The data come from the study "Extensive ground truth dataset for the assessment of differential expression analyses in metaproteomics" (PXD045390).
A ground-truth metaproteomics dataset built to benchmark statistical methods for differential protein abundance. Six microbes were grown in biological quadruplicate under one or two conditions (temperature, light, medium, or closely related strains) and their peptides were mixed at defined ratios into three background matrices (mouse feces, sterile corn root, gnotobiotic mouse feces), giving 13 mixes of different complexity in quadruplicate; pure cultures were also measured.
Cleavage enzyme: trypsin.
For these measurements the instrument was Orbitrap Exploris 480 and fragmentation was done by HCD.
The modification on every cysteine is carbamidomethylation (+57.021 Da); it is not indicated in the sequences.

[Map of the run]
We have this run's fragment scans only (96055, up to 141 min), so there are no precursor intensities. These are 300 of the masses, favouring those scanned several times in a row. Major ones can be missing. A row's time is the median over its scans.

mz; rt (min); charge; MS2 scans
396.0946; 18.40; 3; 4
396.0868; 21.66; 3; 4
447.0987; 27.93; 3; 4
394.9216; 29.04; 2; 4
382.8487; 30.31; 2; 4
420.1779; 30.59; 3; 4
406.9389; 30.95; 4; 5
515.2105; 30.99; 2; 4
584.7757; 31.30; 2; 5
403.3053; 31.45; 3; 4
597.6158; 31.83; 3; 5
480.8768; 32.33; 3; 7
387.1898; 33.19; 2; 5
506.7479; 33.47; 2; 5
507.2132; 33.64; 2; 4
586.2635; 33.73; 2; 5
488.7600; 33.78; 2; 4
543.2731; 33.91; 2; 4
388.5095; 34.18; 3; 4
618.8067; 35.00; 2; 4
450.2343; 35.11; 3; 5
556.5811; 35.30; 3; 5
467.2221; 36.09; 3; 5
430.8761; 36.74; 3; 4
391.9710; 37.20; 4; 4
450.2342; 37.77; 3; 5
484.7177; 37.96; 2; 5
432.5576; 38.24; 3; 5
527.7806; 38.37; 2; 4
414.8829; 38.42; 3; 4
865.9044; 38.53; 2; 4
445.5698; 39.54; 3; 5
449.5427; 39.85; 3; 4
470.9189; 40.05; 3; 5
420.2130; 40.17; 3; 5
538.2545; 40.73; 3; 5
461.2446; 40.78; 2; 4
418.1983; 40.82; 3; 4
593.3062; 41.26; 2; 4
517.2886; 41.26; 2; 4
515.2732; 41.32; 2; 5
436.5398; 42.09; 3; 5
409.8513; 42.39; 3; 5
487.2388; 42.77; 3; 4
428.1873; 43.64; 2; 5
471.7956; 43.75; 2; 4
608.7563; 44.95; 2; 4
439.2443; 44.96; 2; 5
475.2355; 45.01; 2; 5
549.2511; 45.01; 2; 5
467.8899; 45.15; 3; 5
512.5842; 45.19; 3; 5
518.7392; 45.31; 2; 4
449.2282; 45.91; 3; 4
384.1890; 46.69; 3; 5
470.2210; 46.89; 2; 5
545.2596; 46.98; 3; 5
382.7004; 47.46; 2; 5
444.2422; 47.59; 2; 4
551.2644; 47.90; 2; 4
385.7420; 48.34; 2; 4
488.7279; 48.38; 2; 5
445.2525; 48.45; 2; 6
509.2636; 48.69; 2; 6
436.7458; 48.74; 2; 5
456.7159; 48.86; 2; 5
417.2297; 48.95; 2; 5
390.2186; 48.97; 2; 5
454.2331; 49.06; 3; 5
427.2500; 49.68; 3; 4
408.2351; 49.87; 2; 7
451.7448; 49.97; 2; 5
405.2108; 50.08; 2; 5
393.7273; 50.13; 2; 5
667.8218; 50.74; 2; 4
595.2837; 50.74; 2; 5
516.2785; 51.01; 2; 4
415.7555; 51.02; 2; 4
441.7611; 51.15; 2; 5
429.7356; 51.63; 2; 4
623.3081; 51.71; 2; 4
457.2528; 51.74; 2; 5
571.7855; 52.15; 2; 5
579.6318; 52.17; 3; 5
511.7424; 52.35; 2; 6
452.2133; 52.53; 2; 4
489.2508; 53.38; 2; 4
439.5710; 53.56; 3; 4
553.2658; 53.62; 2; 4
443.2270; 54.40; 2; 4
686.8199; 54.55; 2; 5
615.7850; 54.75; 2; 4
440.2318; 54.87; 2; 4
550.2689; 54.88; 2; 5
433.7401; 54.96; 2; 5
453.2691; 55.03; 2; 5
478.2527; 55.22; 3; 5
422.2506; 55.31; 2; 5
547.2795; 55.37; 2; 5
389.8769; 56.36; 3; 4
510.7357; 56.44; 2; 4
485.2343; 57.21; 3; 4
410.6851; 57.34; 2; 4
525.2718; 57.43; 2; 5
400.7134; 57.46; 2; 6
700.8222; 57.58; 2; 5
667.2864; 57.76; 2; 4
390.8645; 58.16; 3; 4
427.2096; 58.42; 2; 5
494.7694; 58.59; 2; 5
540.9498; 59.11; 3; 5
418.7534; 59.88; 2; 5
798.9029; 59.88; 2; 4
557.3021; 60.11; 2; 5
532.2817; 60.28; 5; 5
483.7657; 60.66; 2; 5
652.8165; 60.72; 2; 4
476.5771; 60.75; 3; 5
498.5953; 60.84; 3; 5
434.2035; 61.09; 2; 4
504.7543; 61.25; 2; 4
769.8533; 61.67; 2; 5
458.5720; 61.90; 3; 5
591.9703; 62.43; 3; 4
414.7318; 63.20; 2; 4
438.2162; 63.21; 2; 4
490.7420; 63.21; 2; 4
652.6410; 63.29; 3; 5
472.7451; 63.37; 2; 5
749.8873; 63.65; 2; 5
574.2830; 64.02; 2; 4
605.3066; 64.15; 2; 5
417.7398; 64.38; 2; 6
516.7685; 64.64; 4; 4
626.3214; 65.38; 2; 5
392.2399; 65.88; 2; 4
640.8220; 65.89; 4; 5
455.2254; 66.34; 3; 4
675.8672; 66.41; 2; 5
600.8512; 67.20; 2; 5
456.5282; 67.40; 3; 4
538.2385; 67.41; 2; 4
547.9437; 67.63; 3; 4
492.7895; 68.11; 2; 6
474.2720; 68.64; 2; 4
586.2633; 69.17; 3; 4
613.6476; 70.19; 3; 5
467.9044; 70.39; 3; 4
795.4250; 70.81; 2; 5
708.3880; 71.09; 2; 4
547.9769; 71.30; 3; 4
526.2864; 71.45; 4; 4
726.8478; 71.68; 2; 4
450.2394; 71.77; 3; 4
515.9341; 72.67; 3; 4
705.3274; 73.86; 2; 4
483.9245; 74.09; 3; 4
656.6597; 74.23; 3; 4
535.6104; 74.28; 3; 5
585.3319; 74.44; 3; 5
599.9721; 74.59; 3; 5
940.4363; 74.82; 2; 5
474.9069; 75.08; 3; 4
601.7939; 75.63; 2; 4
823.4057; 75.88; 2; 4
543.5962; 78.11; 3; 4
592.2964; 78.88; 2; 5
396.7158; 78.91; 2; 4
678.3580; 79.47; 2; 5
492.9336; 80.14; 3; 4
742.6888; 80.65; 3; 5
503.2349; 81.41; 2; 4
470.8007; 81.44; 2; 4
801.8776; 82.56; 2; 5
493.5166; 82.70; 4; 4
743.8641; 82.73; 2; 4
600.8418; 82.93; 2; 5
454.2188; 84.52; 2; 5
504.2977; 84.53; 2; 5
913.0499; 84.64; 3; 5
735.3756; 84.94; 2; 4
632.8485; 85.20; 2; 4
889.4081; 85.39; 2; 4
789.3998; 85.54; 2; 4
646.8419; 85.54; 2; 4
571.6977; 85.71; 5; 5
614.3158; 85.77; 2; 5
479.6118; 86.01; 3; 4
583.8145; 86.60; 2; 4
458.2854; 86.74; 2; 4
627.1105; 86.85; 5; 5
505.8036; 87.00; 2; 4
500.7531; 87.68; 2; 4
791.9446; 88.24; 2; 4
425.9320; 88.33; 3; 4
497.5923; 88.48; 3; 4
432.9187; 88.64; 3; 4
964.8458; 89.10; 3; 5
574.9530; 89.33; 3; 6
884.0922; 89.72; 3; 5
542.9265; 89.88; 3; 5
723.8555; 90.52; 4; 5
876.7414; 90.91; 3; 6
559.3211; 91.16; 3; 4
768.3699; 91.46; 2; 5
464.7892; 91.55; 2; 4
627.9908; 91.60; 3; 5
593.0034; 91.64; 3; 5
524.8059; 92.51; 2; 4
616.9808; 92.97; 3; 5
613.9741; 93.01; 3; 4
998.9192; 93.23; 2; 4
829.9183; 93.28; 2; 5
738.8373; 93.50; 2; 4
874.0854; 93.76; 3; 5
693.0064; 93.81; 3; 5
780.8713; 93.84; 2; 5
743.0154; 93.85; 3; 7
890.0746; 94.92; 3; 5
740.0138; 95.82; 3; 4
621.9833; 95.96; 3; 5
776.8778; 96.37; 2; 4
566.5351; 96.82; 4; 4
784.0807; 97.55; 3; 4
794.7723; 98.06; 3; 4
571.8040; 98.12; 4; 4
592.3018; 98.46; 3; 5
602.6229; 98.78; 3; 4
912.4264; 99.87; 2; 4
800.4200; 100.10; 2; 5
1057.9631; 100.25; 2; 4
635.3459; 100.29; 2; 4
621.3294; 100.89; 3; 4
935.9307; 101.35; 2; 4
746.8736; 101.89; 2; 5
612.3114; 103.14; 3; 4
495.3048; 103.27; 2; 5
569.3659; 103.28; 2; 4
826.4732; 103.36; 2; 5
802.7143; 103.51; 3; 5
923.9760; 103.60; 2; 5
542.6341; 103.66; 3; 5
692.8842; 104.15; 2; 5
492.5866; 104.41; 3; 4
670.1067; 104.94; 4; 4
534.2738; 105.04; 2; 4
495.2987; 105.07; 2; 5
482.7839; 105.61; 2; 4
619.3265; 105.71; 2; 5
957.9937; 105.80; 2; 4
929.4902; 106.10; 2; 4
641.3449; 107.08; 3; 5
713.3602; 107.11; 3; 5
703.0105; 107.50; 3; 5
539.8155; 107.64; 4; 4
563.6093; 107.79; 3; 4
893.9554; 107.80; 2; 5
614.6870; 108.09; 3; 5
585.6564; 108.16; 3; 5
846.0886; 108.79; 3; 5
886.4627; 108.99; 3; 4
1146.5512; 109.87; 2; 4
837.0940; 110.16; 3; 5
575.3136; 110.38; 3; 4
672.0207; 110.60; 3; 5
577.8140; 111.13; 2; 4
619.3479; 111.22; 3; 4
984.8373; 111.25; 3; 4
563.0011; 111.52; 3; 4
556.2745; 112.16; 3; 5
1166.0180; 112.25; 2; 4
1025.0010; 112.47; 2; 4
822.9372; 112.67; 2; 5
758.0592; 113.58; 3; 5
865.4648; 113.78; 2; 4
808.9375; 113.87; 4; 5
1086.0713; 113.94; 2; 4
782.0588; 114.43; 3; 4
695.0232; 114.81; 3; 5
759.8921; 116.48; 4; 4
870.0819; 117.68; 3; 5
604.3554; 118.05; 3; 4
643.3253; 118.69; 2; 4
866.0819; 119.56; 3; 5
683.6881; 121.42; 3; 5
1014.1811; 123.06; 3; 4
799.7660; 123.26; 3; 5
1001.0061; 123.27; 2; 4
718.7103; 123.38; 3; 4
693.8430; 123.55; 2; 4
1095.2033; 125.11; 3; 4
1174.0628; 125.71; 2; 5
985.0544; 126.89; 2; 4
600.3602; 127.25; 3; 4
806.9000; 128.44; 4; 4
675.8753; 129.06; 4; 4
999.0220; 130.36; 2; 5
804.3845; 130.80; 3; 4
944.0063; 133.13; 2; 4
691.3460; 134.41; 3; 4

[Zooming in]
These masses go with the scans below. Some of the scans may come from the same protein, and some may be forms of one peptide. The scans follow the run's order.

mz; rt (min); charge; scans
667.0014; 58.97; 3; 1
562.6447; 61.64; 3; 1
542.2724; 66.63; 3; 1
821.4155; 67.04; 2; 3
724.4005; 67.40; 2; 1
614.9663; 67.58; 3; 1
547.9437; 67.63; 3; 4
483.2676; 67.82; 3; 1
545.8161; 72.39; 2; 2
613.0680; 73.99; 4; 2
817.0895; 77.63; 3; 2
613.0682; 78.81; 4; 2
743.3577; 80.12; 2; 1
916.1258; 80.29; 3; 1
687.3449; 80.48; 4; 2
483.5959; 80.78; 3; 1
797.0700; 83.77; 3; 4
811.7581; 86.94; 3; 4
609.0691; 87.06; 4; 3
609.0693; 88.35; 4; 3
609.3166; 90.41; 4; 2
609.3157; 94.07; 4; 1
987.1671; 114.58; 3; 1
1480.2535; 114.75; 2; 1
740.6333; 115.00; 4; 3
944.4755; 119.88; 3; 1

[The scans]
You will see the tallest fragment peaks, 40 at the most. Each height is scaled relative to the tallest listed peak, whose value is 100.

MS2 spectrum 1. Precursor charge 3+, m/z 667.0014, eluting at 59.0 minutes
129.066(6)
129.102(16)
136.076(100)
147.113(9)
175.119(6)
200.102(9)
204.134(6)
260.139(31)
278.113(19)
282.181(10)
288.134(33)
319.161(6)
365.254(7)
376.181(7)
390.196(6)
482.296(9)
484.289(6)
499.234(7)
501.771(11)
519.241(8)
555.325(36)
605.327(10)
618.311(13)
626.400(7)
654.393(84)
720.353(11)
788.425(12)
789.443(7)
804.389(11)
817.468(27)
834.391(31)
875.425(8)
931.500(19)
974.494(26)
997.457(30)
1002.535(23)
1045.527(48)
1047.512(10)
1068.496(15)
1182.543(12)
Proposed sequence: RVDLAVYNAYNDTKNDK
Probability: 0.99
Other candidates: none in contention
Source protein: Outer membrane basic lipo-protein (RL0196, Q1MMW7, Rhizobium johnstonii)
Annotated peaks:
imm(Y)	136.076
b6	654.393
b5	555.325
y7	834.391
y8	997.457
b9	1002.535
b8	931.500
internal-YN	278.113
y1-18	129.102
y9	1068.496
y10	1182.543
y6	720.353
b9^2	501.771
y5	605.327
y1	147.113
y8^2	499.234
a6	626.400
y3	376.181
b4	484.289

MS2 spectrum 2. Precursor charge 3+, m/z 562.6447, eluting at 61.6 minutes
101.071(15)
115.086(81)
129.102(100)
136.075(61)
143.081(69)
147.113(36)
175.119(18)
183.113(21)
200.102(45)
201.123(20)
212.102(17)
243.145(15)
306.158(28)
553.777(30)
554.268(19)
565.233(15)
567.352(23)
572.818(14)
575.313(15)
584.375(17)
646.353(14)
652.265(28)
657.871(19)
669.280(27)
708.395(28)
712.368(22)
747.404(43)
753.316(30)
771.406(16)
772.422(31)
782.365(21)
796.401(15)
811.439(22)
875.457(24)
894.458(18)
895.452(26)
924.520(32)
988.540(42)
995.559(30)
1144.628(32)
Proposed sequence: AAGATGLGVLQTAADNKK
Probability: 0.99
Other candidates: none in contention
Source protein: Outer membrane basic lipo-protein (RL0196, Q1MMW7, Rhizobium johnstonii)
Annotated peaks:
y1-18	129.102
a2	115.086
b2	143.081
b3	200.102
y7	747.404
y9	988.540
y1	147.113
y11	1144.628
y16^2	772.422
y14^2	708.395
y8	875.457
y13^2	657.871
y5	575.313
internal-NK	243.145
imm(Q)	101.071
y11^2	572.818
y6	646.353

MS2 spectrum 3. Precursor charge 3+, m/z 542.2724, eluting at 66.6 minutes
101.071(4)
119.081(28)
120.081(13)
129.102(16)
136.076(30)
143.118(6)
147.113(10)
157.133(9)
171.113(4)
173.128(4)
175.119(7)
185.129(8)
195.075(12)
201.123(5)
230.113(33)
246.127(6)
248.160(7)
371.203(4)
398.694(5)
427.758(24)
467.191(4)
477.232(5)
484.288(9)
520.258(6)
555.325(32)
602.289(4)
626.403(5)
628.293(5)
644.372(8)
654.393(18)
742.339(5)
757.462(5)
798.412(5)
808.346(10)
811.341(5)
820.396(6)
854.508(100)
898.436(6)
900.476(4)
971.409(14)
Compared with scan 1, the neutral mass is about 374.19 Da lighter. Recurring here: that scan's b4, b5, b6 and y1. Shifted by that mass: scan 1's y10 to 808.346 (y7 here).
Proposed sequence: RVDLAVYN[Ammonia-loss]AYNDTK
Probability: 0.65
Other candidates: RVDLAVYNAYN[Ammonia-loss]DTK (confidence 0.05)
Same sequence; the site is what is uncertain.
Source protein: Outer membrane basic lipo-protein (RL0196, Q1MMW7, Rhizobium johnstonii), if the peptide is right
Annotated peaks for the leading candidate:
y4-18^2	230.113
b5	555.325
imm(Y)	136.076
b6	654.393
y1-18	129.102
y8	971.409
b2-17^2	120.081
y7	808.346
y1	147.113
b4	484.288
y2	248.160
y4	477.232
b3	371.203

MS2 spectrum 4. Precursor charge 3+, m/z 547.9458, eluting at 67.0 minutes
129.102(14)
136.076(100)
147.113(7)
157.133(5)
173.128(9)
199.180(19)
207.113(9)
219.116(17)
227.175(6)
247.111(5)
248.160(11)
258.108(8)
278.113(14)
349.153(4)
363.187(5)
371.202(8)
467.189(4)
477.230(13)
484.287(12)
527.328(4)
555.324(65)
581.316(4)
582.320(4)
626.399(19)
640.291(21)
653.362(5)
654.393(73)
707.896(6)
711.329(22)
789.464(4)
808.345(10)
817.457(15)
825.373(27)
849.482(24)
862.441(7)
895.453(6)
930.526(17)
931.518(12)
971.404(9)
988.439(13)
Relative to scan 1, this peptide measures about 357.17 Da lighter. Recurring here: scan 1's b4, b5, b6 and y1. Moved by the same mass: that scan's y5 to 248.160 (y2 here), y6 to 363.187 (y3 here), y7 to 477.230 (y4 here), y8 to 640.291 (y5 here), y9 to 711.329 (y6 here).
Proposed sequence: RVDLAVYNAYNDTK
Probability: 0.99
Other candidates: none in contention
Source protein: Outer membrane basic lipo-protein (RL0196, Q1MMW7, Rhizobium johnstonii)
Annotated peaks:
imm(Y)	136.076
b6	654.393
b5	555.324
y7	825.373
y6	711.329
y5	640.291
a6	626.399
b7	817.457
y1-18	129.102
internal-YN	278.113
y8	988.439
y4	477.230
b4	484.287
y2	248.160
y7-17	808.345
y8-17	971.404
b3	371.202
y1	147.113
y3	363.187
a5	527.328
internal-YNA	349.153
a7	789.464

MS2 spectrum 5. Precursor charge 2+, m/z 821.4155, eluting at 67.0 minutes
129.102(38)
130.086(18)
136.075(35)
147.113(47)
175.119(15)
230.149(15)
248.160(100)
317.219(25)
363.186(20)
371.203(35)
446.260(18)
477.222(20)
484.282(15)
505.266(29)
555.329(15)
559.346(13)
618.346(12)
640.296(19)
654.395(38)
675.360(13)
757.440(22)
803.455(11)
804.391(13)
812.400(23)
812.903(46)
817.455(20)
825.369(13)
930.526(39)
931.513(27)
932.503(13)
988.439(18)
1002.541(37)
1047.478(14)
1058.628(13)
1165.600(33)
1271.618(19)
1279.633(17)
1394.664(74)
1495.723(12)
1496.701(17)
The same neutral mass as scan 4, at another charge and at about the same time. The peaks in common include that scan's b7, y1, y2, y3, y4, y5, y7 and y8.
Proposed sequence: RVDLAVYNAYNDTK
Probability: 0.99
Other candidates: none in contention
Source protein: Outer membrane basic lipo-protein (RL0196, Q1MMW7, Rhizobium johnstonii)
Annotated peaks:
y2	248.160
b12	1394.664
y1	147.113
parent-17^2	812.903
y1-18	129.102
b6	654.395
b9	1002.541
imm(Y)	136.075
b3	371.203
b10	1165.600
b8	931.513
parent-18^2	812.400
y4	477.222
b7	817.455
y3	363.186
y11	1271.618
y5	640.296
y8	988.439
y1-17	130.086
b11	1279.633
b4	484.282
b5	555.329
y2-18	230.149
y7	825.369
b13	1495.723

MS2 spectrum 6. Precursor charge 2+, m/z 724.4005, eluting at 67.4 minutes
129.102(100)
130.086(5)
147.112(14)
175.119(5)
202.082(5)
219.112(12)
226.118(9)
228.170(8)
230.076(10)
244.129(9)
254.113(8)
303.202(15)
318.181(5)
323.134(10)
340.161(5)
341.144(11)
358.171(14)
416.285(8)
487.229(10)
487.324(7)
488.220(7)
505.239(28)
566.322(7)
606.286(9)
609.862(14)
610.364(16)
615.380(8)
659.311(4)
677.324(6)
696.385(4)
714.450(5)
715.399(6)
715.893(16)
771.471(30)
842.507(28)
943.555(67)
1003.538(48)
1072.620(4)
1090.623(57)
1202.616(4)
Proposed sequence: NDKFTAGVQALGVK
Probability: 0.99
Other candidates: none in contention
Source protein: Outer membrane basic lipo-protein (RL0196, Q1MMW7, Rhizobium johnstonii)
Annotated peaks:
y1-18	129.102
y10	943.555
y11	1090.623
y8	771.471
b4	505.239
y9	842.507
y12^2+i	610.364
y3	303.202
b3	358.171
y12^2	609.862
y1	147.112
b3-17	341.144
b4-18	487.229
b2	230.076
b5	606.286
internal-DK	244.129
y2-18	228.170
y6	615.380
y4	416.285
y5	487.324
b6	677.324
parent-18^2	715.399
b3-18	340.161
y1-17	130.086
a2	202.082
y7	714.450
y11-18	1072.620
b12	1202.616
b6-18	659.311

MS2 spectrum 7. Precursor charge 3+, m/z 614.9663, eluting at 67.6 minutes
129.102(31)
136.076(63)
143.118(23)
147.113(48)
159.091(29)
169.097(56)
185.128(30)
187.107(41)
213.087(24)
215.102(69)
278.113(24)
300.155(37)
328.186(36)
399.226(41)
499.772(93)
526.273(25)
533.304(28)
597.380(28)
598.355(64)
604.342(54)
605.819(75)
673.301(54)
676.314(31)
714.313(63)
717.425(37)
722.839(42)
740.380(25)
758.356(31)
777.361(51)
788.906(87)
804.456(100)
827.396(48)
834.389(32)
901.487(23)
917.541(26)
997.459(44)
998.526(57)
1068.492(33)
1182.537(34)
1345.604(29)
Relative to scan 1, this peptide measures about 156.11 Da lighter. Recurring here: scan 1's y1, y7, y8, y9 and y10. Moved by the same mass: that scan's b4 to 328.186 (b3 here), b5 to 399.226 (b4 here).
Proposed sequence: VDLAVYNAYNDTKNDK
Probability: 0.99
Other candidates: none in contention
Source protein: Outer membrane basic lipo-protein (RL0196, Q1MMW7, Rhizobium johnstonii)
Annotated peaks:
b2	215.102
imm(Y)	136.076
y11^2	673.301
y1	147.113
y8	997.459
y12^2	722.839
a2	187.107
b4	399.226
internal-DLA	300.155
b3	328.186
y10	1182.537
y9	1068.492
y7	834.389
y13^2	758.356
y1-18	129.102
y11	1345.604
Likely co-fragmented peptide: AAGNLSIAGTSIR (2+), giving y5 533.304, y6 604.342, y7 717.425, y8 804.456, y9 917.541

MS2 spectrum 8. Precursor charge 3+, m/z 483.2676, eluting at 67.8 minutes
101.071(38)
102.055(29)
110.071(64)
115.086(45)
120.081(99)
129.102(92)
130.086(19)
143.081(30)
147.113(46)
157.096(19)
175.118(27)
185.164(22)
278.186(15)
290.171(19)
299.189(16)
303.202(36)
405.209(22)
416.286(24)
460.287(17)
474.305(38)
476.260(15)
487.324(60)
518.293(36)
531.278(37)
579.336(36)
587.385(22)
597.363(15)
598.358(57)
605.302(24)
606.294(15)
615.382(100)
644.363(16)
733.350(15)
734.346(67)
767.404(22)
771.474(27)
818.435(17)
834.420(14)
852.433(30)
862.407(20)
Same neutral mass as scan 6, at another charge and at about the same time. The peaks in common include that scan's y1, y3, y4, y5, y6 and y8.
Proposed sequence: NDKFTAGVQALGVK
Probability: 0.99
Other candidates: none in contention
Source protein: Outer membrane basic lipo-protein (RL0196, Q1MMW7, Rhizobium johnstonii)
Annotated peaks:
y6	615.382
imm(F)	120.081
y1-18	129.102
b7	734.346
y5	487.324
y6-17	598.358
y1	147.113
imm(Q)	101.071
y3	303.202
y8	771.474
y4	416.286
y1-17	130.086
internal-GV	157.096

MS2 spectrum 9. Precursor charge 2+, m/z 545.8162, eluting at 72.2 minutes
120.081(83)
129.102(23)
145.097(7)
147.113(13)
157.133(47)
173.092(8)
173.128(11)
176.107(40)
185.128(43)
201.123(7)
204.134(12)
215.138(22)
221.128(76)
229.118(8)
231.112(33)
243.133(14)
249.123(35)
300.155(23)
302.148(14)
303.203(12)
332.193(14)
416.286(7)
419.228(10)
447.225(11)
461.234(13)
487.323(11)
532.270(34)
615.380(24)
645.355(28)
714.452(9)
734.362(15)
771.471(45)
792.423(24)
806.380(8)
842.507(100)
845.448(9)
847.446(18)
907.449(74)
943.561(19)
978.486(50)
Relative to scan 8, this peptide measures about 357.16 Da lighter. Shared peaks include that scan's y1, y3, y4, y5, y6 and y8.
Proposed sequence: FTAGVQALGVK
Probability: 0.99
Other candidates: none in contention
Source protein: Outer membrane basic lipo-protein (RL0196, Q1MMW7, Rhizobium johnstonii)
Annotated peaks:
y9	842.507
imm(F)	120.081
a2	221.128
y8	771.471
b2	249.123
b2-18	231.112
y6	615.380
y1-18	129.102
y10	943.561
b3-18	302.148
y1	147.113
y3	303.203
y5	487.323
y7	714.452
b9	845.448
internal-TA	173.092
internal-TA-28	145.097
y4	416.286
Likely co-fragmented peptide: IADFLAEQGK (2+), giving b2 185.128, y2 204.134, b3 300.155, y3 332.193, b4 447.225, y4 461.234, y5 532.270, y6 645.355, y7 792.423, y8 907.449, y9 978.486

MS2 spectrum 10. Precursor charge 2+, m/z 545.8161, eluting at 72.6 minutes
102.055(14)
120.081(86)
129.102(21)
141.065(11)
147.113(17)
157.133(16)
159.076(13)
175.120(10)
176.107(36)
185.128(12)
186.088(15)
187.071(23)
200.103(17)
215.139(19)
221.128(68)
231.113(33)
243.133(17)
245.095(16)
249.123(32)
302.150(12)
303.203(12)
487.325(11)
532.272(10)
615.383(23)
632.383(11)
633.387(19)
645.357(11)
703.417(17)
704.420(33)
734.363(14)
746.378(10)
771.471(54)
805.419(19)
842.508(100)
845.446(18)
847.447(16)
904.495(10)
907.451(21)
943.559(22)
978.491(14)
Same precursor as scan 9 and at about the same time. The peaks in common include scan 9's b9, y1, y3, y5, y6, y8, y9 and y10.
Proposed sequence: FTAGVQALGVK
Probability: 0.99
Other candidates: none in contention
Source protein: Outer membrane basic lipo-protein (RL0196, Q1MMW7, Rhizobium johnstonii)
Annotated peaks:
y9	842.508
imm(F)	120.081
a2	221.128
y8	771.471
b2-18	231.113
b2	249.123
y6	615.383
y10	943.559
y1-18	129.102
b9	845.446
y1	147.113
internal-QA	200.103
y3	303.203
b3-18	302.150
y5	487.325
Likely co-fragmented peptide: IADFLAEQGK (2+), giving b2 185.128, y5 532.272, y6 645.357, y8 907.451, y9 978.491

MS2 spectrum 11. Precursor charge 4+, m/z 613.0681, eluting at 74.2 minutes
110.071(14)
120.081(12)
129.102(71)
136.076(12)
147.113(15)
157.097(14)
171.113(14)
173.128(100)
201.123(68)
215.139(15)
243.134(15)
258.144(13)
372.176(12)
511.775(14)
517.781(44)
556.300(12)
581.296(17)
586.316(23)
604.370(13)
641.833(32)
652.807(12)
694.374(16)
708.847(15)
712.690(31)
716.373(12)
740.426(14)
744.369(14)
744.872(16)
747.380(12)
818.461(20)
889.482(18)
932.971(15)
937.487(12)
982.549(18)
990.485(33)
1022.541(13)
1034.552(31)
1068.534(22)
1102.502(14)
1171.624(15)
Proposed sequence: LSIGVDSNQNHLHPGSVLTSM[Oxidation]VK
Probability: 0.90
Other candidates: none in contention
Source protein: Outer membrane basic lipo-protein (RL0196, Q1MMW7, Rhizobium johnstonii)
Annotated peaks:
a2	173.128
y1-18	129.102
b2	201.123
y10^2	517.781
y18^2	990.485
y20^3	712.690
y10	1034.552
y11^2	586.316
y20^2	1068.534
y5	581.296
y6	694.374
y17^2	932.971
y11	1171.624
internal-LT	215.139
y1	147.113
internal-GV	157.097
imm(H)	110.071
internal-IG	171.113
internal-SIG	258.144

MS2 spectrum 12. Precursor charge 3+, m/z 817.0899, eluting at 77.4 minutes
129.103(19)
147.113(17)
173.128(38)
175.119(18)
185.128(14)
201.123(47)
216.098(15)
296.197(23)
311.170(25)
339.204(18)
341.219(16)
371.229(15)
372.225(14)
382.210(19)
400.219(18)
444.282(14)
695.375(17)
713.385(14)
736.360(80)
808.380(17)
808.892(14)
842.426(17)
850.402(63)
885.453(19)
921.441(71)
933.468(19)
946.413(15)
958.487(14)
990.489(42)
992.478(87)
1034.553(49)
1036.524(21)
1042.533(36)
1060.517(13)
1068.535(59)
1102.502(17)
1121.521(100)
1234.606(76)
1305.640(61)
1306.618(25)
The same neutral mass as scan 11, in a different charge state, but 3 min later. The peaks in common include scan 11's b2, y1, y10, y18^2 and y20^2.
Proposed sequence: LSIGVDSNQNHLHPGSVLTSM[Oxidation]VK
Probability: 0.90
Other candidates: none in contention
Source protein: Outer membrane basic lipo-protein (RL0196, Q1MMW7, Rhizobium johnstonii)
Annotated peaks:
y20^2	1068.535
y10	1034.553
b2	201.123
y18^2	990.489
a2	173.128
b3-18	296.197
y20-64^2	1036.524
y1-18	129.103
y1	147.113
b4	371.229
y18-64^2	958.487
Likely co-fragmented peptide: GASIALEAANPAYETR (2+), giving y1 175.119, b3 216.098, b5 400.219, b8 713.385, y6 736.360, y7 850.402, y8 921.441, y9 992.478, y10 1121.521, y11 1234.606, y12 1305.640

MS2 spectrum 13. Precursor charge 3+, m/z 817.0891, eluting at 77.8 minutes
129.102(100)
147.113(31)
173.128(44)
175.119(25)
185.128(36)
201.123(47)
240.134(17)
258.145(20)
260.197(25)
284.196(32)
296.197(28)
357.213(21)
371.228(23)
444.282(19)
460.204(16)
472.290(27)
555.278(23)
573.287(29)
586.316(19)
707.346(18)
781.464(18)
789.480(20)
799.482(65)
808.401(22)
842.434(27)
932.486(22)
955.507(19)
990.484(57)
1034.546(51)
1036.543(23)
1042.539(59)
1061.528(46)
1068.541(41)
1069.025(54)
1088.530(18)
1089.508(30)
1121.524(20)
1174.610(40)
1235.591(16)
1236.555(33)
Same neutral mass as scan 11, at another charge, but 4 min later. Shared peaks include that scan's b2, y1, y10, y11^2, y18^2 and y20^2.
Proposed sequence: LSIGVDSNQNHLHPGSVLTSM[Oxidation]VK
Probability: 0.90
Other candidates: none in contention
Source protein: Outer membrane basic lipo-protein (RL0196, Q1MMW7, Rhizobium johnstonii)
Annotated peaks:
y1-18	129.102
y18^2	990.484
y10	1034.546
b2	201.123
a2	173.128
y20^2	1068.541
y1	147.113
b3-18	296.197
b4	371.228
internal-SIGV	357.213
internal-SIG	258.145
y11^2	586.316
internal-SIG-18	240.134

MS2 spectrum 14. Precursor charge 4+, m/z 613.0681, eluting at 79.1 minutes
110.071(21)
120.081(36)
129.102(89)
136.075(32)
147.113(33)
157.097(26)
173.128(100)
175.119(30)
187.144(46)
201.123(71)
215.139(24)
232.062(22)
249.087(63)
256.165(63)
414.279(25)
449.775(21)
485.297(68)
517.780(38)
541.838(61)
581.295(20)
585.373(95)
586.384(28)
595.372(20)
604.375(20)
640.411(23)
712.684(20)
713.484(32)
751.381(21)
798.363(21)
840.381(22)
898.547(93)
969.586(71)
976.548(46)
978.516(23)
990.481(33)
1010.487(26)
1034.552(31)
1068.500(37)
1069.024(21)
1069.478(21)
Same precursor as scan 11, but 5 min later. The peaks in common include scan 11's b2, y1, y5, y10, y10^2, y18^2 and y20^3.
Proposed sequence: LSIGVDSNQNHLHPGSVLTSM[Oxidation]VK
Probability: 0.90
Other candidates: none in contention
Source protein: Outer membrane basic lipo-protein (RL0196, Q1MMW7, Rhizobium johnstonii)
Annotated peaks:
a2	173.128
y1-18	129.102
b2	201.123
y10^2	517.780
y18^2	990.481
y1	147.113
y10	1034.552
b10-18	1010.487
imm(H)	110.071
y20^3	712.684
y5	581.295

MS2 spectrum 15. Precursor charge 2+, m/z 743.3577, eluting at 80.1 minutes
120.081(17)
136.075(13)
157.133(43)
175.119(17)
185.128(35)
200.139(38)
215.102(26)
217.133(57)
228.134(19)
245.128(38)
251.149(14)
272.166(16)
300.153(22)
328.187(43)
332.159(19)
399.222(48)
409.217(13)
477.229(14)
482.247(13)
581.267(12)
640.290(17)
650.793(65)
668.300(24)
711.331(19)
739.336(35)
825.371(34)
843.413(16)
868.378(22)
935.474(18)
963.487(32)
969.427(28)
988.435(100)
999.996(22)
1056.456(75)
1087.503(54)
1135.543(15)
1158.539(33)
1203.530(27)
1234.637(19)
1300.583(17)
Relative to scan 4, the neutral mass is about 156.11 Da lighter. Recurring here: scan 4's y4, y5, y6, y7 and y8.
Proposed sequence: VDLAVYNAYNDTK
Probability: 0.90
Other candidates: none in contention
Source protein: Outer membrane basic lipo-protein (RL0196, Q1MMW7, Rhizobium johnstonii)
Annotated peaks:
y8	988.435
y9	1087.503
b4	399.222
b3	328.187
y7	825.371
y10	1158.539
b2	215.102
internal-DLA	300.153
y6	711.331
y5	640.290
y4	477.229
imm(Y)	136.075
Likely co-fragmented peptide: LAPFSTEASGDSFR (2+), giving y1 175.119, b2 185.128, y3 409.217, y5 581.267, y6 668.300, y7 739.336, y8 868.378, y9 969.427, y10 1056.456, y11 1203.530, y12 1300.583

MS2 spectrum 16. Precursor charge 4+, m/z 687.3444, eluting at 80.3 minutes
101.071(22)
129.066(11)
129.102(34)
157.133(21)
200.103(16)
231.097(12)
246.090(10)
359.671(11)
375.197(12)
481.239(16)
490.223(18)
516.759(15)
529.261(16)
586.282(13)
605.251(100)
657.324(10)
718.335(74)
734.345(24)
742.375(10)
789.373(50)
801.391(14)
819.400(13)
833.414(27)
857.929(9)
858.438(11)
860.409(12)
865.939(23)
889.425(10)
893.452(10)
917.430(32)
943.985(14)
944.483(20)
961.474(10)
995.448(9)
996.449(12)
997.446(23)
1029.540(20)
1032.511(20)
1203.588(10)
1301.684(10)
Proposed sequence: NDKFTAGVQALGVKEDGVGAAIDDNNK
Probability: 0.99
Other candidates: none in contention
Source protein: Outer membrane basic lipo-protein (RL0196, Q1MMW7, Rhizobium johnstonii)
Annotated peaks:
y5	605.251
y6	718.335
y7	789.373
y1-18	129.102
y9	917.430
b8	833.414
b7	734.345
b17^2	865.939
imm(Q)	101.071
b19^2+i	944.483
b10	1032.511
y4	490.223
b9^2	481.239
internal-QA	200.103
b10^2	516.759
y16^2	801.391
b19^2	943.985
y8	860.409
y3	375.197
internal-AG	129.066
y6^2	359.671
y17^2+i	858.438
y18^2	893.452
b9	961.474
b13	1301.684
y17^2	857.929

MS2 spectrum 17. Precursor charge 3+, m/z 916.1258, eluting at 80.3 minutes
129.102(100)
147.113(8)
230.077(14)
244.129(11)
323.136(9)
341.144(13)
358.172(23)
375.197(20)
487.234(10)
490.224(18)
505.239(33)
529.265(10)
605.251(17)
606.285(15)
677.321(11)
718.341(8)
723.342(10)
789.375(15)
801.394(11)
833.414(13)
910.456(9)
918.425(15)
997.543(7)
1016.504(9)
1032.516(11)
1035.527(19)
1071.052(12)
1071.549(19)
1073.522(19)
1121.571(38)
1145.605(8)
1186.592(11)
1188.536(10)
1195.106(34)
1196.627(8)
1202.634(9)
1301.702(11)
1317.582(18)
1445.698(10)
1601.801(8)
Same neutral mass as scan 16, at another charge and at about the same time. Shared peaks include that scan's b10, b13, y3, y4, y5, y6, y7 and y16^2.
Proposed sequence: NDKFTAGVQALGVKEDGVGAAIDDNNK
Probability: 0.99
Other candidates: none in contention
Source protein: Outer membrane basic lipo-protein (RL0196, Q1MMW7, Rhizobium johnstonii)
Annotated peaks:
y1-18	129.102
y23^2	1121.571
y24^2	1195.106
b4	505.239
b3	358.172
y3	375.197
y11	1073.522
y21^2	1035.527
b22^2	1071.549
y4	490.224
y13	1317.582
y5	605.251
b5	606.285
y7	789.375
b2	230.077
b3-17	341.144
b8	833.414
y22^2	1071.052
b24^2	1186.592
b6	677.321
b13	1301.702
b10	1032.516
y16^2	801.394
y2-17	244.129
y12	1188.536
y14	1445.698
y14^2	723.342
b4-18	487.234
parent-17^3	910.456
y10	1016.504
b12	1202.634
y6	718.341
y16	1601.801
b11	1145.605
y1	147.113

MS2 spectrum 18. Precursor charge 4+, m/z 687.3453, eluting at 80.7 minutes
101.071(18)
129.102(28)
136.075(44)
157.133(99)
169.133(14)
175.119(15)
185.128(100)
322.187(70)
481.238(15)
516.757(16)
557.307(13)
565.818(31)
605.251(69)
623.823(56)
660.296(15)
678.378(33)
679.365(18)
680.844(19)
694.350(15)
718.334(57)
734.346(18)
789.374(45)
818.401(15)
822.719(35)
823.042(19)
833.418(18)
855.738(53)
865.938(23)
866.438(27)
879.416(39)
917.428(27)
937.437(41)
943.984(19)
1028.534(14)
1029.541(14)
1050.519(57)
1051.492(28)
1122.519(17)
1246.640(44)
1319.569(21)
Same neutral mass as scan 17, in a different charge state and at about the same time. Shared peaks include that scan's b8, y5, y6 and y7.
Proposed sequence: NDKFTAGVQALGVKEDGVGAAIDDNNK
Probability: 0.90
Other candidates: none in contention
Source protein: Outer membrane basic lipo-protein (RL0196, Q1MMW7, Rhizobium johnstonii)
Annotated peaks:
y5	605.251
y6	718.334
y7	789.374
y1-18	129.102
y9	917.428
b17^2+i	866.438
b17^2	865.938
b19^2	943.984
b8	833.418
imm(Q)	101.071
b7	734.346
b10^2	516.757
b6-17	660.296
b9^2	481.238
Likely co-fragmented peptide: IAVGGIHTECSTYNPVLNEEKDFR (4+), giving y1 175.119, b2 185.128, y2 322.187, y5 694.350, y7 937.437, y8 1050.519, y10 1246.640

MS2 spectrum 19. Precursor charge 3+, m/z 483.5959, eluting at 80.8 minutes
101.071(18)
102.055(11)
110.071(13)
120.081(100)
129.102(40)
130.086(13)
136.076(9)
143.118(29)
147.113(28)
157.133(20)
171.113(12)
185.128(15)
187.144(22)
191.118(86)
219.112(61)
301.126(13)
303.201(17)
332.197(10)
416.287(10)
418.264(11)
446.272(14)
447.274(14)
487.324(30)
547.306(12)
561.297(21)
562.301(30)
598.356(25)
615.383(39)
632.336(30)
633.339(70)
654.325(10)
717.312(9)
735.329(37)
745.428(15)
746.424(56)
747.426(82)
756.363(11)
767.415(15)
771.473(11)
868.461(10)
Compared with scan 6, this peptide measures about 0.98 Da heavier. Shared peaks include that scan's y1, y3, y4, y5, y6 and y8.
Proposed sequence: N[Deamidated]DKFTAGVQALGVK
Probability: 0.95
Other candidates: none in contention
Source protein: Outer membrane basic lipo-protein (RL0196, Q1MMW7, Rhizobium johnstonii)
Annotated peaks:
imm(F)	120.081
y1-18	129.102
y6	615.383
b7	735.329
y5	487.324
y1	147.113
y6-17	598.356
imm(Q)	101.071
y3	303.201
y1-17	130.086
y8	771.473
y4	416.287

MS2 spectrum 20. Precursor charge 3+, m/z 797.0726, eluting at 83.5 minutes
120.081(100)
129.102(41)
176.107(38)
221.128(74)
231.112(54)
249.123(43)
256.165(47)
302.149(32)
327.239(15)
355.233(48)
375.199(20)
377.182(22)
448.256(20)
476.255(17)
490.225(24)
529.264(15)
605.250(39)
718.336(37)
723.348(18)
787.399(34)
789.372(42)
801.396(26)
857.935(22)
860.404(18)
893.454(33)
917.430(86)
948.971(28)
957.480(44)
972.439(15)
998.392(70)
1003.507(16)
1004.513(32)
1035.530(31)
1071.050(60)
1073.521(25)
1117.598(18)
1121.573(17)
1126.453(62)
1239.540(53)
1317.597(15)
Relative to scan 16, the neutral mass is about 357.15 Da lighter. The peaks in common include scan 16's y5, y6, y7, y8, y9, y16^2, y17^2 and y18^2. Shifted by that mass: that scan's b8 to 476.255 (b5 here).
Proposed sequence: FTAGVQALGVKEDGVGAAIDDNNK
Probability: 0.99
Other candidates: none in contention
Source protein: Outer membrane basic lipo-protein (RL0196, Q1MMW7, Rhizobium johnstonii)
Annotated peaks:
imm(F)	120.081
y9	917.430
a2	221.128
y22^2	1071.050
b2-18	231.112
internal-AAI	256.165
y19^2	957.480
b2	249.123
y7	789.372
y1-18	129.102
y5	605.250
y6	718.336
y18^2	893.454
b3-18	302.149
y21^2	1035.530
y19-17^2	948.971
y16^2	801.396
y11	1073.521
y4	490.225
b4	377.182
y17^2	857.935
a5	448.256
y3	375.199
y14^2	723.348
y8	860.404
b5	476.255
y23^2	1121.573
y13	1317.597

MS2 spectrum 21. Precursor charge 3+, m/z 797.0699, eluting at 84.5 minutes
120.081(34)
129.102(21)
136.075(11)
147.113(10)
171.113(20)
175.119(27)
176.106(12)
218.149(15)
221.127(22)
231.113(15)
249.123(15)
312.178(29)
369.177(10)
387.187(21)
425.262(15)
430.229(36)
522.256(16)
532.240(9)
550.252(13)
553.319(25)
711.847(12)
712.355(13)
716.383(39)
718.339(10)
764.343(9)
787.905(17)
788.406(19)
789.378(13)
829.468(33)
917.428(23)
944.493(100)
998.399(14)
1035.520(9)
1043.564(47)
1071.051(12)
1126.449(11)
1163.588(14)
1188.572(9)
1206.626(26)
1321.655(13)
Same precursor as scan 20. Shared peaks include that scan's b2, y6, y7, y9, y21^2 and y22^2.
Proposed sequence: FTAGVQALGVKEDGVGAAIDDNNK
Probability: 0.90
Other candidates: none in contention
Source protein: Outer membrane basic lipo-protein (RL0196, Q1MMW7, Rhizobium johnstonii)
Annotated peaks:
imm(F)	120.081
y9	917.428
a2	221.127
y1-18	129.102
b2	249.123
b2-18	231.113
y7	789.378
y22^2	1071.051
y1	147.113
y6	718.339
y21^2	1035.520
y12	1188.572
Likely co-fragmented peptide: LGTDYVDLYQIHR (2+), giving b2 171.113, y1 175.119, y2 312.178, b4 387.187, y3 425.262, b5 550.252, y4 553.319, y5 716.383, b7 764.343, y6 829.468, y7 944.493, y8 1043.564, y9 1206.626, y10 1321.655

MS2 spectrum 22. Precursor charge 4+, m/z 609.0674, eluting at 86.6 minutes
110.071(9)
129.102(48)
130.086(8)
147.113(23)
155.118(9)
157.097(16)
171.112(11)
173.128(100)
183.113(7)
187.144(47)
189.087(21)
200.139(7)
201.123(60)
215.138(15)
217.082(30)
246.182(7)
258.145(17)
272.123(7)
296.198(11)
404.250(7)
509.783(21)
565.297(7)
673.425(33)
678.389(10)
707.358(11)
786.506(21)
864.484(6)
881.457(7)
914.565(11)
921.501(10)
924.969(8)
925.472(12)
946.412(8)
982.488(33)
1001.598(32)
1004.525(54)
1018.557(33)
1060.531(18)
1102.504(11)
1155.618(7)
Compared with scan 11, the neutral mass is about 16.00 Da lighter. The peaks in common include that scan's b2 and y1. Moved by the same mass, divided by the ion's charge: scan 11's y5 to 565.297, y10 to 1018.557, y10^2 to 509.783, y11 to 1155.618, y17^2 to 924.969.
Proposed sequence: LSIGVDSNQNHLHPGSVLTSMVK
Probability: 0.99
Other candidates: none in contention
Source protein: Outer membrane basic lipo-protein (RL0196, Q1MMW7, Rhizobium johnstonii)
Annotated peaks:
a2	173.128
b2	201.123
y1-18	129.102
internal-LT-28	187.144
y10	1018.557
y18^2	982.488
y1	147.113
y10^2	509.783
internal-TS	189.087
y20^2	1060.531
internal-SIG	258.145
internal-GV	157.097
internal-LT	215.138
y17^2+i	925.472
y20^3	707.358
b3-18	296.198
internal-IG	171.112
y6	678.389
y9	921.501
imm(H)	110.071
y17^2	924.969
y1-17	130.086
internal-GVD	272.123
y5	565.297
b2-18	183.113
y11	1155.618
y2	246.182
y16^2	881.457
y8	864.484

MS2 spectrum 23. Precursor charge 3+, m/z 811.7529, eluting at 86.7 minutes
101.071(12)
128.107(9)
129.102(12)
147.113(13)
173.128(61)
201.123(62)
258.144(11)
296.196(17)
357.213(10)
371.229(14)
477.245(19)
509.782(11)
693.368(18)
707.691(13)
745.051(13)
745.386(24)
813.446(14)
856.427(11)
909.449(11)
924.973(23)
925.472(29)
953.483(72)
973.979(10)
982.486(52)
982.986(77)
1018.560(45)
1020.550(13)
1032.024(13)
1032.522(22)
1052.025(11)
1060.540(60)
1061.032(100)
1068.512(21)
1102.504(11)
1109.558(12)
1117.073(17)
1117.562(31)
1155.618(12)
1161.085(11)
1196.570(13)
The same neutral mass as scan 22, in a different charge state and at about the same time. Recurring here: scan 22's b2, y1, y10, y10^2, y11, y17^2, y18^2 and y20^2.
Proposed sequence: LSIGVDSNQNHLHPGSVLTSMVK
Probability: 0.90
Other candidates: none in contention
Source protein: Outer membrane basic lipo-protein (RL0196, Q1MMW7, Rhizobium johnstonii)
Annotated peaks:
y18^2+i	982.986
b2	201.123
a2	173.128
y20^2	1060.540
y18^2	982.486
y10	1018.560
y17^2+i	925.472
y21^3+i	745.386
y17^2	924.973
y19^2+i	1032.522
y21^2	1117.073
b3-18	296.196
b4	371.229
y19^2	1032.024
y21^3	745.051
y1	147.113
imm(Q)	101.071
y1-18	129.102
y11	1155.618
y10^2	509.782
y20-17^2	1052.025
internal-SIG	258.144
internal-SIGV	357.213
y18-17^2	973.979
Likely co-fragmented peptide: VTPSNHFVNLQQDPYGNYLAR (3+), giving y6 693.368, y7 856.427, y8 953.483, y9 1068.512, y10 1196.570

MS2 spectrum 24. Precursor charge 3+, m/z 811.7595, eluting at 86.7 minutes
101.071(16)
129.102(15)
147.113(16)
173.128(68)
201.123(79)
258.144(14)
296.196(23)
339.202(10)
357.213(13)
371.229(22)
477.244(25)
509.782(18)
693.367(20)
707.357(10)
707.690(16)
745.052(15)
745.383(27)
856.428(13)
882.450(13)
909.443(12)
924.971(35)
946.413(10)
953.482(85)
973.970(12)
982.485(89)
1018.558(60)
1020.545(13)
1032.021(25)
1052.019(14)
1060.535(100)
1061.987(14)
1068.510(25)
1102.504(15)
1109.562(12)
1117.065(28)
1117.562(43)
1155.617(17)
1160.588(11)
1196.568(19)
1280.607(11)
The same neutral mass as scan 22, in a different charge state and at about the same time. The peaks in common include scan 22's y1, y10, y10^2, y11, y17^2, y18^2, y20^2 and y20^3.
Proposed sequence: LSIGVDSNQNHLHPGSVLTSMVK
Probability: 0.90
Other candidates: none in contention
Source protein: Outer membrane basic lipo-protein (RL0196, Q1MMW7, Rhizobium johnstonii)
Annotated peaks:
y20^2	1060.535
y18^2	982.485
b2	201.123
a2	173.128
y10	1018.558
y21^2+i	1117.562
y17^2	924.971
y21^2	1117.065
y21^3+i	745.383
y19^2	1032.021
b3-18	296.196
b4	371.229
y10^2	509.782
y11	1155.617
y20^3+i	707.690
y1	147.113
imm(Q)	101.071
y21^3	745.052
y1-18	129.102
y20-17^2	1052.019
internal-SIG	258.144
internal-SIGV	357.213
y18-17^2	973.970
y22^2	1160.588
y20^3	707.357
Likely co-fragmented peptide: VTPSNHFVNLQQDPYGNYLAR (3+), giving y6 693.367, y7 856.428, b8 882.450, y8 953.482, y9 1068.510, y10 1196.568

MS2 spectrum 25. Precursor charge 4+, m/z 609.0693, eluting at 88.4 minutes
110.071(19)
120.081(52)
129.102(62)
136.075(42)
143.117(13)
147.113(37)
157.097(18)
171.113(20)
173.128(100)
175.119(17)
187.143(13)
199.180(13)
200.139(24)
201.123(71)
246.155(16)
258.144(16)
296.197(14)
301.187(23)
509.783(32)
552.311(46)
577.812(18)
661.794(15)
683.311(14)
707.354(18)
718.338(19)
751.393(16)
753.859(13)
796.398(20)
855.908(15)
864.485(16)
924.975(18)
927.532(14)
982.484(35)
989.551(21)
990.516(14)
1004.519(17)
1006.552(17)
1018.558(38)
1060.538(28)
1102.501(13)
The same precursor as scan 22, but 2 min later. Shared peaks include that scan's y1, y8, y10, y10^2, y17^2, y18^2, y20^2 and y20^3.
Proposed sequence: LSIGVDSNQNHLHPGSVLTSMVK
Probability: 0.90
Other candidates: none in contention
Source protein: Outer membrane basic lipo-protein (RL0196, Q1MMW7, Rhizobium johnstonii)
Annotated peaks:
a2	173.128
b2	201.123
y1-18	129.102
y10	1018.558
y1	147.113
y18^2	982.484
y10^2	509.783
y20^2	1060.538
internal-IG	171.113
imm(H)	110.071
y20^3	707.354
internal-GV	157.097
y17^2	924.975
y8	864.485
y14-18^2	751.393
internal-SIG	258.144
b3-18	296.197
internal-IG-28	143.117

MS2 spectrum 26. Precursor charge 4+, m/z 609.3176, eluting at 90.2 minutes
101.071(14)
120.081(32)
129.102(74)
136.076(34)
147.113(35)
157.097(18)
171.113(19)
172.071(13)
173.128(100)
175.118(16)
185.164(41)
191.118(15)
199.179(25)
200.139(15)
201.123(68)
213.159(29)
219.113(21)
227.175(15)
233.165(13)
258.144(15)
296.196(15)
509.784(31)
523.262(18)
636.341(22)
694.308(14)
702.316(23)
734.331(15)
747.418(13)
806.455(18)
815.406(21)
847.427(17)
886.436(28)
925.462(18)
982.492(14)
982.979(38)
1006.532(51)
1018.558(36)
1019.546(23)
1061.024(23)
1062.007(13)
Proposed sequence: LSIGVDSN[Deamidated]QNHLHPGSVLTSMVK
Probability: 0.45
Other candidates: LSIGVDSNQN[Deamidated]HLHPGSVLTSMVK (confidence 0.40)
Same sequence; the site is what is uncertain.
Source protein: Outer membrane basic lipo-protein (RL0196, Q1MMW7, Rhizobium johnstonii)
Annotated peaks for the leading candidate:
a2	173.128
y1-18	129.102
b2	201.123
y18^2	982.979
y10	1018.558
y1	147.113
y10^2	509.784
y20^2	1061.024
y17^2	925.462
internal-SIG	258.144
b3-18	296.196
imm(Q)	101.071

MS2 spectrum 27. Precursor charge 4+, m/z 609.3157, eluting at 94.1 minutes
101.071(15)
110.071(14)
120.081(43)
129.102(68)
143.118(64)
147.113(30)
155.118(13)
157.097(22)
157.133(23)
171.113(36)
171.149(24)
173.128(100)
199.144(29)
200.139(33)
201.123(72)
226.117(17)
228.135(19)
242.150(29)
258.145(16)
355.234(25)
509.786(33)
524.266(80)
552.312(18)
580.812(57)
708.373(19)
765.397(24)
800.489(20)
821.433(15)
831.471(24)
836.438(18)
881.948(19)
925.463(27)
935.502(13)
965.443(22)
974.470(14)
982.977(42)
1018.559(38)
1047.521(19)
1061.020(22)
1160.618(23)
Proposed sequence: LSIGVDSN[Deamidated]QNHLHPGSVLTSMVK
Probability: 0.45
Other candidates: LSIGVDSNQN[Deamidated]HLHPGSVLTSMVK (confidence 0.35)
Same sequence; the site is what is uncertain.
Source protein: Outer membrane basic lipo-protein (RL0196, Q1MMW7, Rhizobium johnstonii)
Annotated peaks for the leading candidate:
a2	173.128
b2	201.123
y1-18	129.102
y18^2	982.977
y10	1018.559
y10^2	509.786
y1	147.113
y17^2	925.463
y20^2	1061.020
y16^2	881.948
internal-SIG	258.145
imm(Q)	101.071
imm(H)	110.071
y18-17^2	974.470

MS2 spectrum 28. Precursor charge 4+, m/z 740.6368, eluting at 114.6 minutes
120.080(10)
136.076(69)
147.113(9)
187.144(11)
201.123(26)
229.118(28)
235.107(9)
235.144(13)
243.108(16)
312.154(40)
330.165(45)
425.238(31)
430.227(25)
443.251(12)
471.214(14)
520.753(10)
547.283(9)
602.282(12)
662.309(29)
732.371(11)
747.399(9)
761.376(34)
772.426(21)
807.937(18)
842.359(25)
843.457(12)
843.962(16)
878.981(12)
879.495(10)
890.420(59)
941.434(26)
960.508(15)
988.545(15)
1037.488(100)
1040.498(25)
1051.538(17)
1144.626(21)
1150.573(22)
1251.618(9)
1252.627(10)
Compared with scan 2, this peptide measures about 1273.61 Da heavier. Shared peaks include scan 2's y1, y7, y9, y11 and y16^2.
Proposed sequence: NQIDQGADVVYAAAGATGLGVLQTAADNKK
Probability: 0.90
Other candidates: none in contention
Source protein: Outer membrane basic lipo-protein (RL0196, Q1MMW7, Rhizobium johnstonii)
Annotated peaks:
imm(Y)	136.076
b9	941.434
b8	842.359
b10	1040.498
y11	1144.626
y16^2	772.426
y17^2	807.937
y18^2+i	843.962
b2	243.108
y9	988.545
y20^2	960.508
b4	471.214
y18^2	843.457
y19^2	878.981
y1	147.113
y7	747.399
Likely co-fragmented peptide: DLTLFEVDEAATR (2+), giving b2 229.118, b3 330.165, b4 443.251, y5 547.283, y6 662.309, y7 761.376, y8 890.420, y9 1037.488, y10 1150.573, y11 1251.618

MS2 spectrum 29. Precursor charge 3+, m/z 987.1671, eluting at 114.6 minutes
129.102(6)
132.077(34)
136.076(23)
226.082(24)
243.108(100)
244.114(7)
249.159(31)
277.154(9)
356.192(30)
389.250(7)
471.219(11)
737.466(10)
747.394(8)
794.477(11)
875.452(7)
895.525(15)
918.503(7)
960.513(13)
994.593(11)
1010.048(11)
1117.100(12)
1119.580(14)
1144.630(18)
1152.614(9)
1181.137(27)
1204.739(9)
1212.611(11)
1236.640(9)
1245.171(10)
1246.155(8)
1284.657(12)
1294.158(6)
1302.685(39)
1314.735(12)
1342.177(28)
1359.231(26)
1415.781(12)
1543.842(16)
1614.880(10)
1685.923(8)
Same neutral mass as scan 28, in a different charge state and at about the same time. Recurring here: scan 28's b2, b4, y7, y11 and y20^2.
Proposed sequence: NQIDQGADVVYAAAGATGLGVLQTAADNKK
Probability: 0.90
Other candidates: none in contention
Source protein: Outer membrane basic lipo-protein (RL0196, Q1MMW7, Rhizobium johnstonii)
Annotated peaks:
b2	243.108
b3	356.192
y25^2	1181.137
b2-17	226.082
imm(Y)	136.076
y11	1144.630
y16	1543.842
y20^2	960.513
y23^2	1117.100
y14	1415.781
y13	1314.735
y21^2	1010.048
b4	471.219
y17	1614.880
y26-17^2	1236.640
y24^2	1152.614
y7	747.394
y18	1685.923
y8	875.452
y3	389.250
y1-18	129.102
y27-17^2	1294.158

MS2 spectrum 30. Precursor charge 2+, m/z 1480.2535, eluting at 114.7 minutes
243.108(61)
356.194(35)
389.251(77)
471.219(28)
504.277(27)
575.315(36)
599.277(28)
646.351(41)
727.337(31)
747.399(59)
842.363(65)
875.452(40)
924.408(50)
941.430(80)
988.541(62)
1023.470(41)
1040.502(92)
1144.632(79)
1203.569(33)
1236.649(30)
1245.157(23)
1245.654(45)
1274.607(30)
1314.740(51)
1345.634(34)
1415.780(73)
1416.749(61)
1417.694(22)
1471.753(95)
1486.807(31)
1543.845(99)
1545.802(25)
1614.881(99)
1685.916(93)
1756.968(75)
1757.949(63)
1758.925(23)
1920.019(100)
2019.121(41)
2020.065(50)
Same neutral mass as scan 29, in a different charge state and at about the same time. Recurring here: scan 29's y7, y8, y11, y13, y14, y16, y17 and y18.
Proposed sequence: NQIDQGADVVYAAAGATGLGVLQTAADNKK
Probability: 0.99
Other candidates: none in contention
Source protein: Outer membrane basic lipo-protein (RL0196, Q1MMW7, Rhizobium johnstonii)
Annotated peaks:
y20	1920.019
y16	1543.845
y17	1614.881
parent-17^2	1471.753
y18	1685.916
b10	1040.502
b9	941.430
y11	1144.632
y3	389.251
y19	1756.968
y14	1415.780
b8	842.363
y9	988.541
b2	243.108
y7	747.399
y13	1314.740
b9-17	924.408
y26^2+i	1245.654
y6	646.351
b10-17	1023.470
y8	875.452
y5	575.315
b3	356.194
b13	1345.634
b11	1203.569
b7	727.337
b12	1274.607
y26-17^2	1236.649
b5	599.277
b4	471.219
y4	504.277
y26^2	1245.157

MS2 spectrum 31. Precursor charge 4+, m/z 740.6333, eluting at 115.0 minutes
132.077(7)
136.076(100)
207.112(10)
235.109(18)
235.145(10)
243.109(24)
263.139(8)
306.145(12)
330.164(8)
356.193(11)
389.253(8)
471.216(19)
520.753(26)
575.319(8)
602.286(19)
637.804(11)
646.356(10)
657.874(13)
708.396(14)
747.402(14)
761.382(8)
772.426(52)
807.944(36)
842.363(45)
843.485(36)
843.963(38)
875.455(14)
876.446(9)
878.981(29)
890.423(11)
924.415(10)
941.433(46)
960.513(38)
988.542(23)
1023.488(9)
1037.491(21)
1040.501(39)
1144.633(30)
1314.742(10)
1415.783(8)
Same neutral mass as scan 30, at another charge and at about the same time. The peaks in common include that scan's y5, y6, y7, y8, y9, y11, y13 and y14.
Proposed sequence: NQIDQGADVVYAAAGATGLGVLQTAADNKK
Probability: 0.99
Other candidates: none in contention
Source protein: Outer membrane basic lipo-protein (RL0196, Q1MMW7, Rhizobium johnstonii)
Annotated peaks:
imm(Y)	136.076
y16^2	772.426
b9	941.433
b8	842.363
b10	1040.501
y20^2	960.513
y17^2	807.944
y11	1144.633
y19^2	878.981
b2	243.109
y9	988.542
b4	471.216
internal-YA	235.109
y7	747.402
y14^2	708.396
y8	875.455
y13^2	657.874
internal-YAA	306.145
b3	356.193
y13	1314.742
internal-VY-28	235.145
y6	646.356
internal-YA-28	207.112
b9-17	924.415
y5	575.319
y14	1415.783
y3	389.253
internal-VY	263.139

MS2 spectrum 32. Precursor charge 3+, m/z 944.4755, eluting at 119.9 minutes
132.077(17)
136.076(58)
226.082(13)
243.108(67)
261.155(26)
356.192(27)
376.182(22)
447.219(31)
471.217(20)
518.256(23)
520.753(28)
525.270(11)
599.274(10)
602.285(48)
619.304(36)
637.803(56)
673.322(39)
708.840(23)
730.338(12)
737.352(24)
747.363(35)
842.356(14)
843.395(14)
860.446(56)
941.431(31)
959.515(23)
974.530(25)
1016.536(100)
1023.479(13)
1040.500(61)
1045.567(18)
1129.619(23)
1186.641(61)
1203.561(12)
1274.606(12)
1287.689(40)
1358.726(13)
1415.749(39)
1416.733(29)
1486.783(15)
Relative to scan 29, the neutral mass is about 128.07 Da lighter. Shared peaks include that scan's b2, b3 and b4. Moved by the same mass: scan 29's y8 to 747.363 (y7 here), y11 to 1016.536 (y10 here), y13 to 1186.641 (y12 here), y14 to 1287.689 (y13 here), y16 to 1415.749 (y15 here).
Proposed sequence: NQIDQGADVVYAAAGATGLGVLQTAADNK
Probability: 0.99
Other candidates: none in contention
Source protein: Outer membrane basic lipo-protein (RL0196, Q1MMW7, Rhizobium johnstonii)
Annotated peaks:
y10	1016.536
b2	243.108
y12	1186.641
b10	1040.500
imm(Y)	136.076
y8	860.446
y13	1287.689
y15	1415.749
y6	619.304
y7	747.363
y4	447.219
b9	941.431
b3	356.192
y2	261.155
y9	959.515
y11	1129.619
y5	518.256
y3	376.182
b4	471.217
y16	1486.783
b8	842.356
y14	1358.726
b2-17	226.082
b10-17	1023.479
b12	1274.606
b11	1203.561
y7-17	730.338
b5	599.274

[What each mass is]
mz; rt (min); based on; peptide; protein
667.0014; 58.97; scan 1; RVDLAVYNAYNDTKNDK; Outer membrane basic lipo-protein (Q1MMW7)
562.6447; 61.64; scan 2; AAGATGLGVLQTAADNKK; Outer membrane basic lipo-protein (Q1MMW7)
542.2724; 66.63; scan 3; RVDLAVYN[Ammonia-loss]AYNDTK (uncertain); Outer membrane basic lipo-protein (Q1MMW7), if the peptide is right
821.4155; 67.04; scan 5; RVDLAVYNAYNDTK; Outer membrane basic lipo-protein (Q1MMW7)
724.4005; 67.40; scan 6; NDKFTAGVQALGVK; Outer membrane basic lipo-protein (Q1MMW7)
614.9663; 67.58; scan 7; VDLAVYNAYNDTKNDK; Outer membrane basic lipo-protein (Q1MMW7)
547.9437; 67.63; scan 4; RVDLAVYNAYNDTK; Outer membrane basic lipo-protein (Q1MMW7)
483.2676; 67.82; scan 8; NDKFTAGVQALGVK; Outer membrane basic lipo-protein (Q1MMW7)
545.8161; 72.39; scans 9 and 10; FTAGVQALGVK; Outer membrane basic lipo-protein (Q1MMW7)
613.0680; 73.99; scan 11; LSIGVDSNQNHLHPGSVLTSM[Oxidation]VK; Outer membrane basic lipo-protein (Q1MMW7)
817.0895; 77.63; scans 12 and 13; LSIGVDSNQNHLHPGSVLTSM[Oxidation]VK; Outer membrane basic lipo-protein (Q1MMW7)
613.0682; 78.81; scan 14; LSIGVDSNQNHLHPGSVLTSM[Oxidation]VK; Outer membrane basic lipo-protein (Q1MMW7)
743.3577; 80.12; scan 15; VDLAVYNAYNDTK; Outer membrane basic lipo-protein (Q1MMW7)
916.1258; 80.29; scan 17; NDKFTAGVQALGVKEDGVGAAIDDNNK; Outer membrane basic lipo-protein (Q1MMW7)
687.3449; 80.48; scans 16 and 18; NDKFTAGVQALGVKEDGVGAAIDDNNK; Outer membrane basic lipo-protein (Q1MMW7)
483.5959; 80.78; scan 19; N[Deamidated]DKFTAGVQALGVK; Outer membrane basic lipo-protein (Q1MMW7)
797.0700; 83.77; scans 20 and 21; FTAGVQALGVKEDGVGAAIDDNNK; Outer membrane basic lipo-protein (Q1MMW7)
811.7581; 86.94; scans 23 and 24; LSIGVDSNQNHLHPGSVLTSMVK; Outer membrane basic lipo-protein (Q1MMW7)
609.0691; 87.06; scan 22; LSIGVDSNQNHLHPGSVLTSMVK; Outer membrane basic lipo-protein (Q1MMW7)
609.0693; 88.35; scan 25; LSIGVDSNQNHLHPGSVLTSMVK; Outer membrane basic lipo-protein (Q1MMW7)
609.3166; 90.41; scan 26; LSIGVDSN[Deamidated]QNHLHPGSVLTSMVK (site uncertain); Outer membrane basic lipo-protein (Q1MMW7)
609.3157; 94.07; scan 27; LSIGVDSN[Deamidated]QNHLHPGSVLTSMVK (site uncertain); Outer membrane basic lipo-protein (Q1MMW7)
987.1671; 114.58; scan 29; NQIDQGADVVYAAAGATGLGVLQTAADNKK; Outer membrane basic lipo-protein (Q1MMW7)
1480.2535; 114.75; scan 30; NQIDQGADVVYAAAGATGLGVLQTAADNKK; Outer membrane basic lipo-protein (Q1MMW7)
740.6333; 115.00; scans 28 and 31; NQIDQGADVVYAAAGATGLGVLQTAADNKK; Outer membrane basic lipo-protein (Q1MMW7)
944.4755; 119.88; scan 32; NQIDQGADVVYAAAGATGLGVLQTAADNK; Outer membrane basic lipo-protein (Q1MMW7)

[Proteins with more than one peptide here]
- Scans 1, 2, 4, 5, 6, 7, 8, 9, 10, 11, 12, 13, 14, 15, 16, 17, 18, 19, 20, 21, 22, 23, 24, 25, 26, 27, 28, 29, 30, 31 and 32: 12 peptides of Outer membrane basic lipo-protein (RL0196, Q1MMW7, Rhizobium johnstonii). These scans cover residues 201-294 of its 330 residues. Scan 3 may belong here too.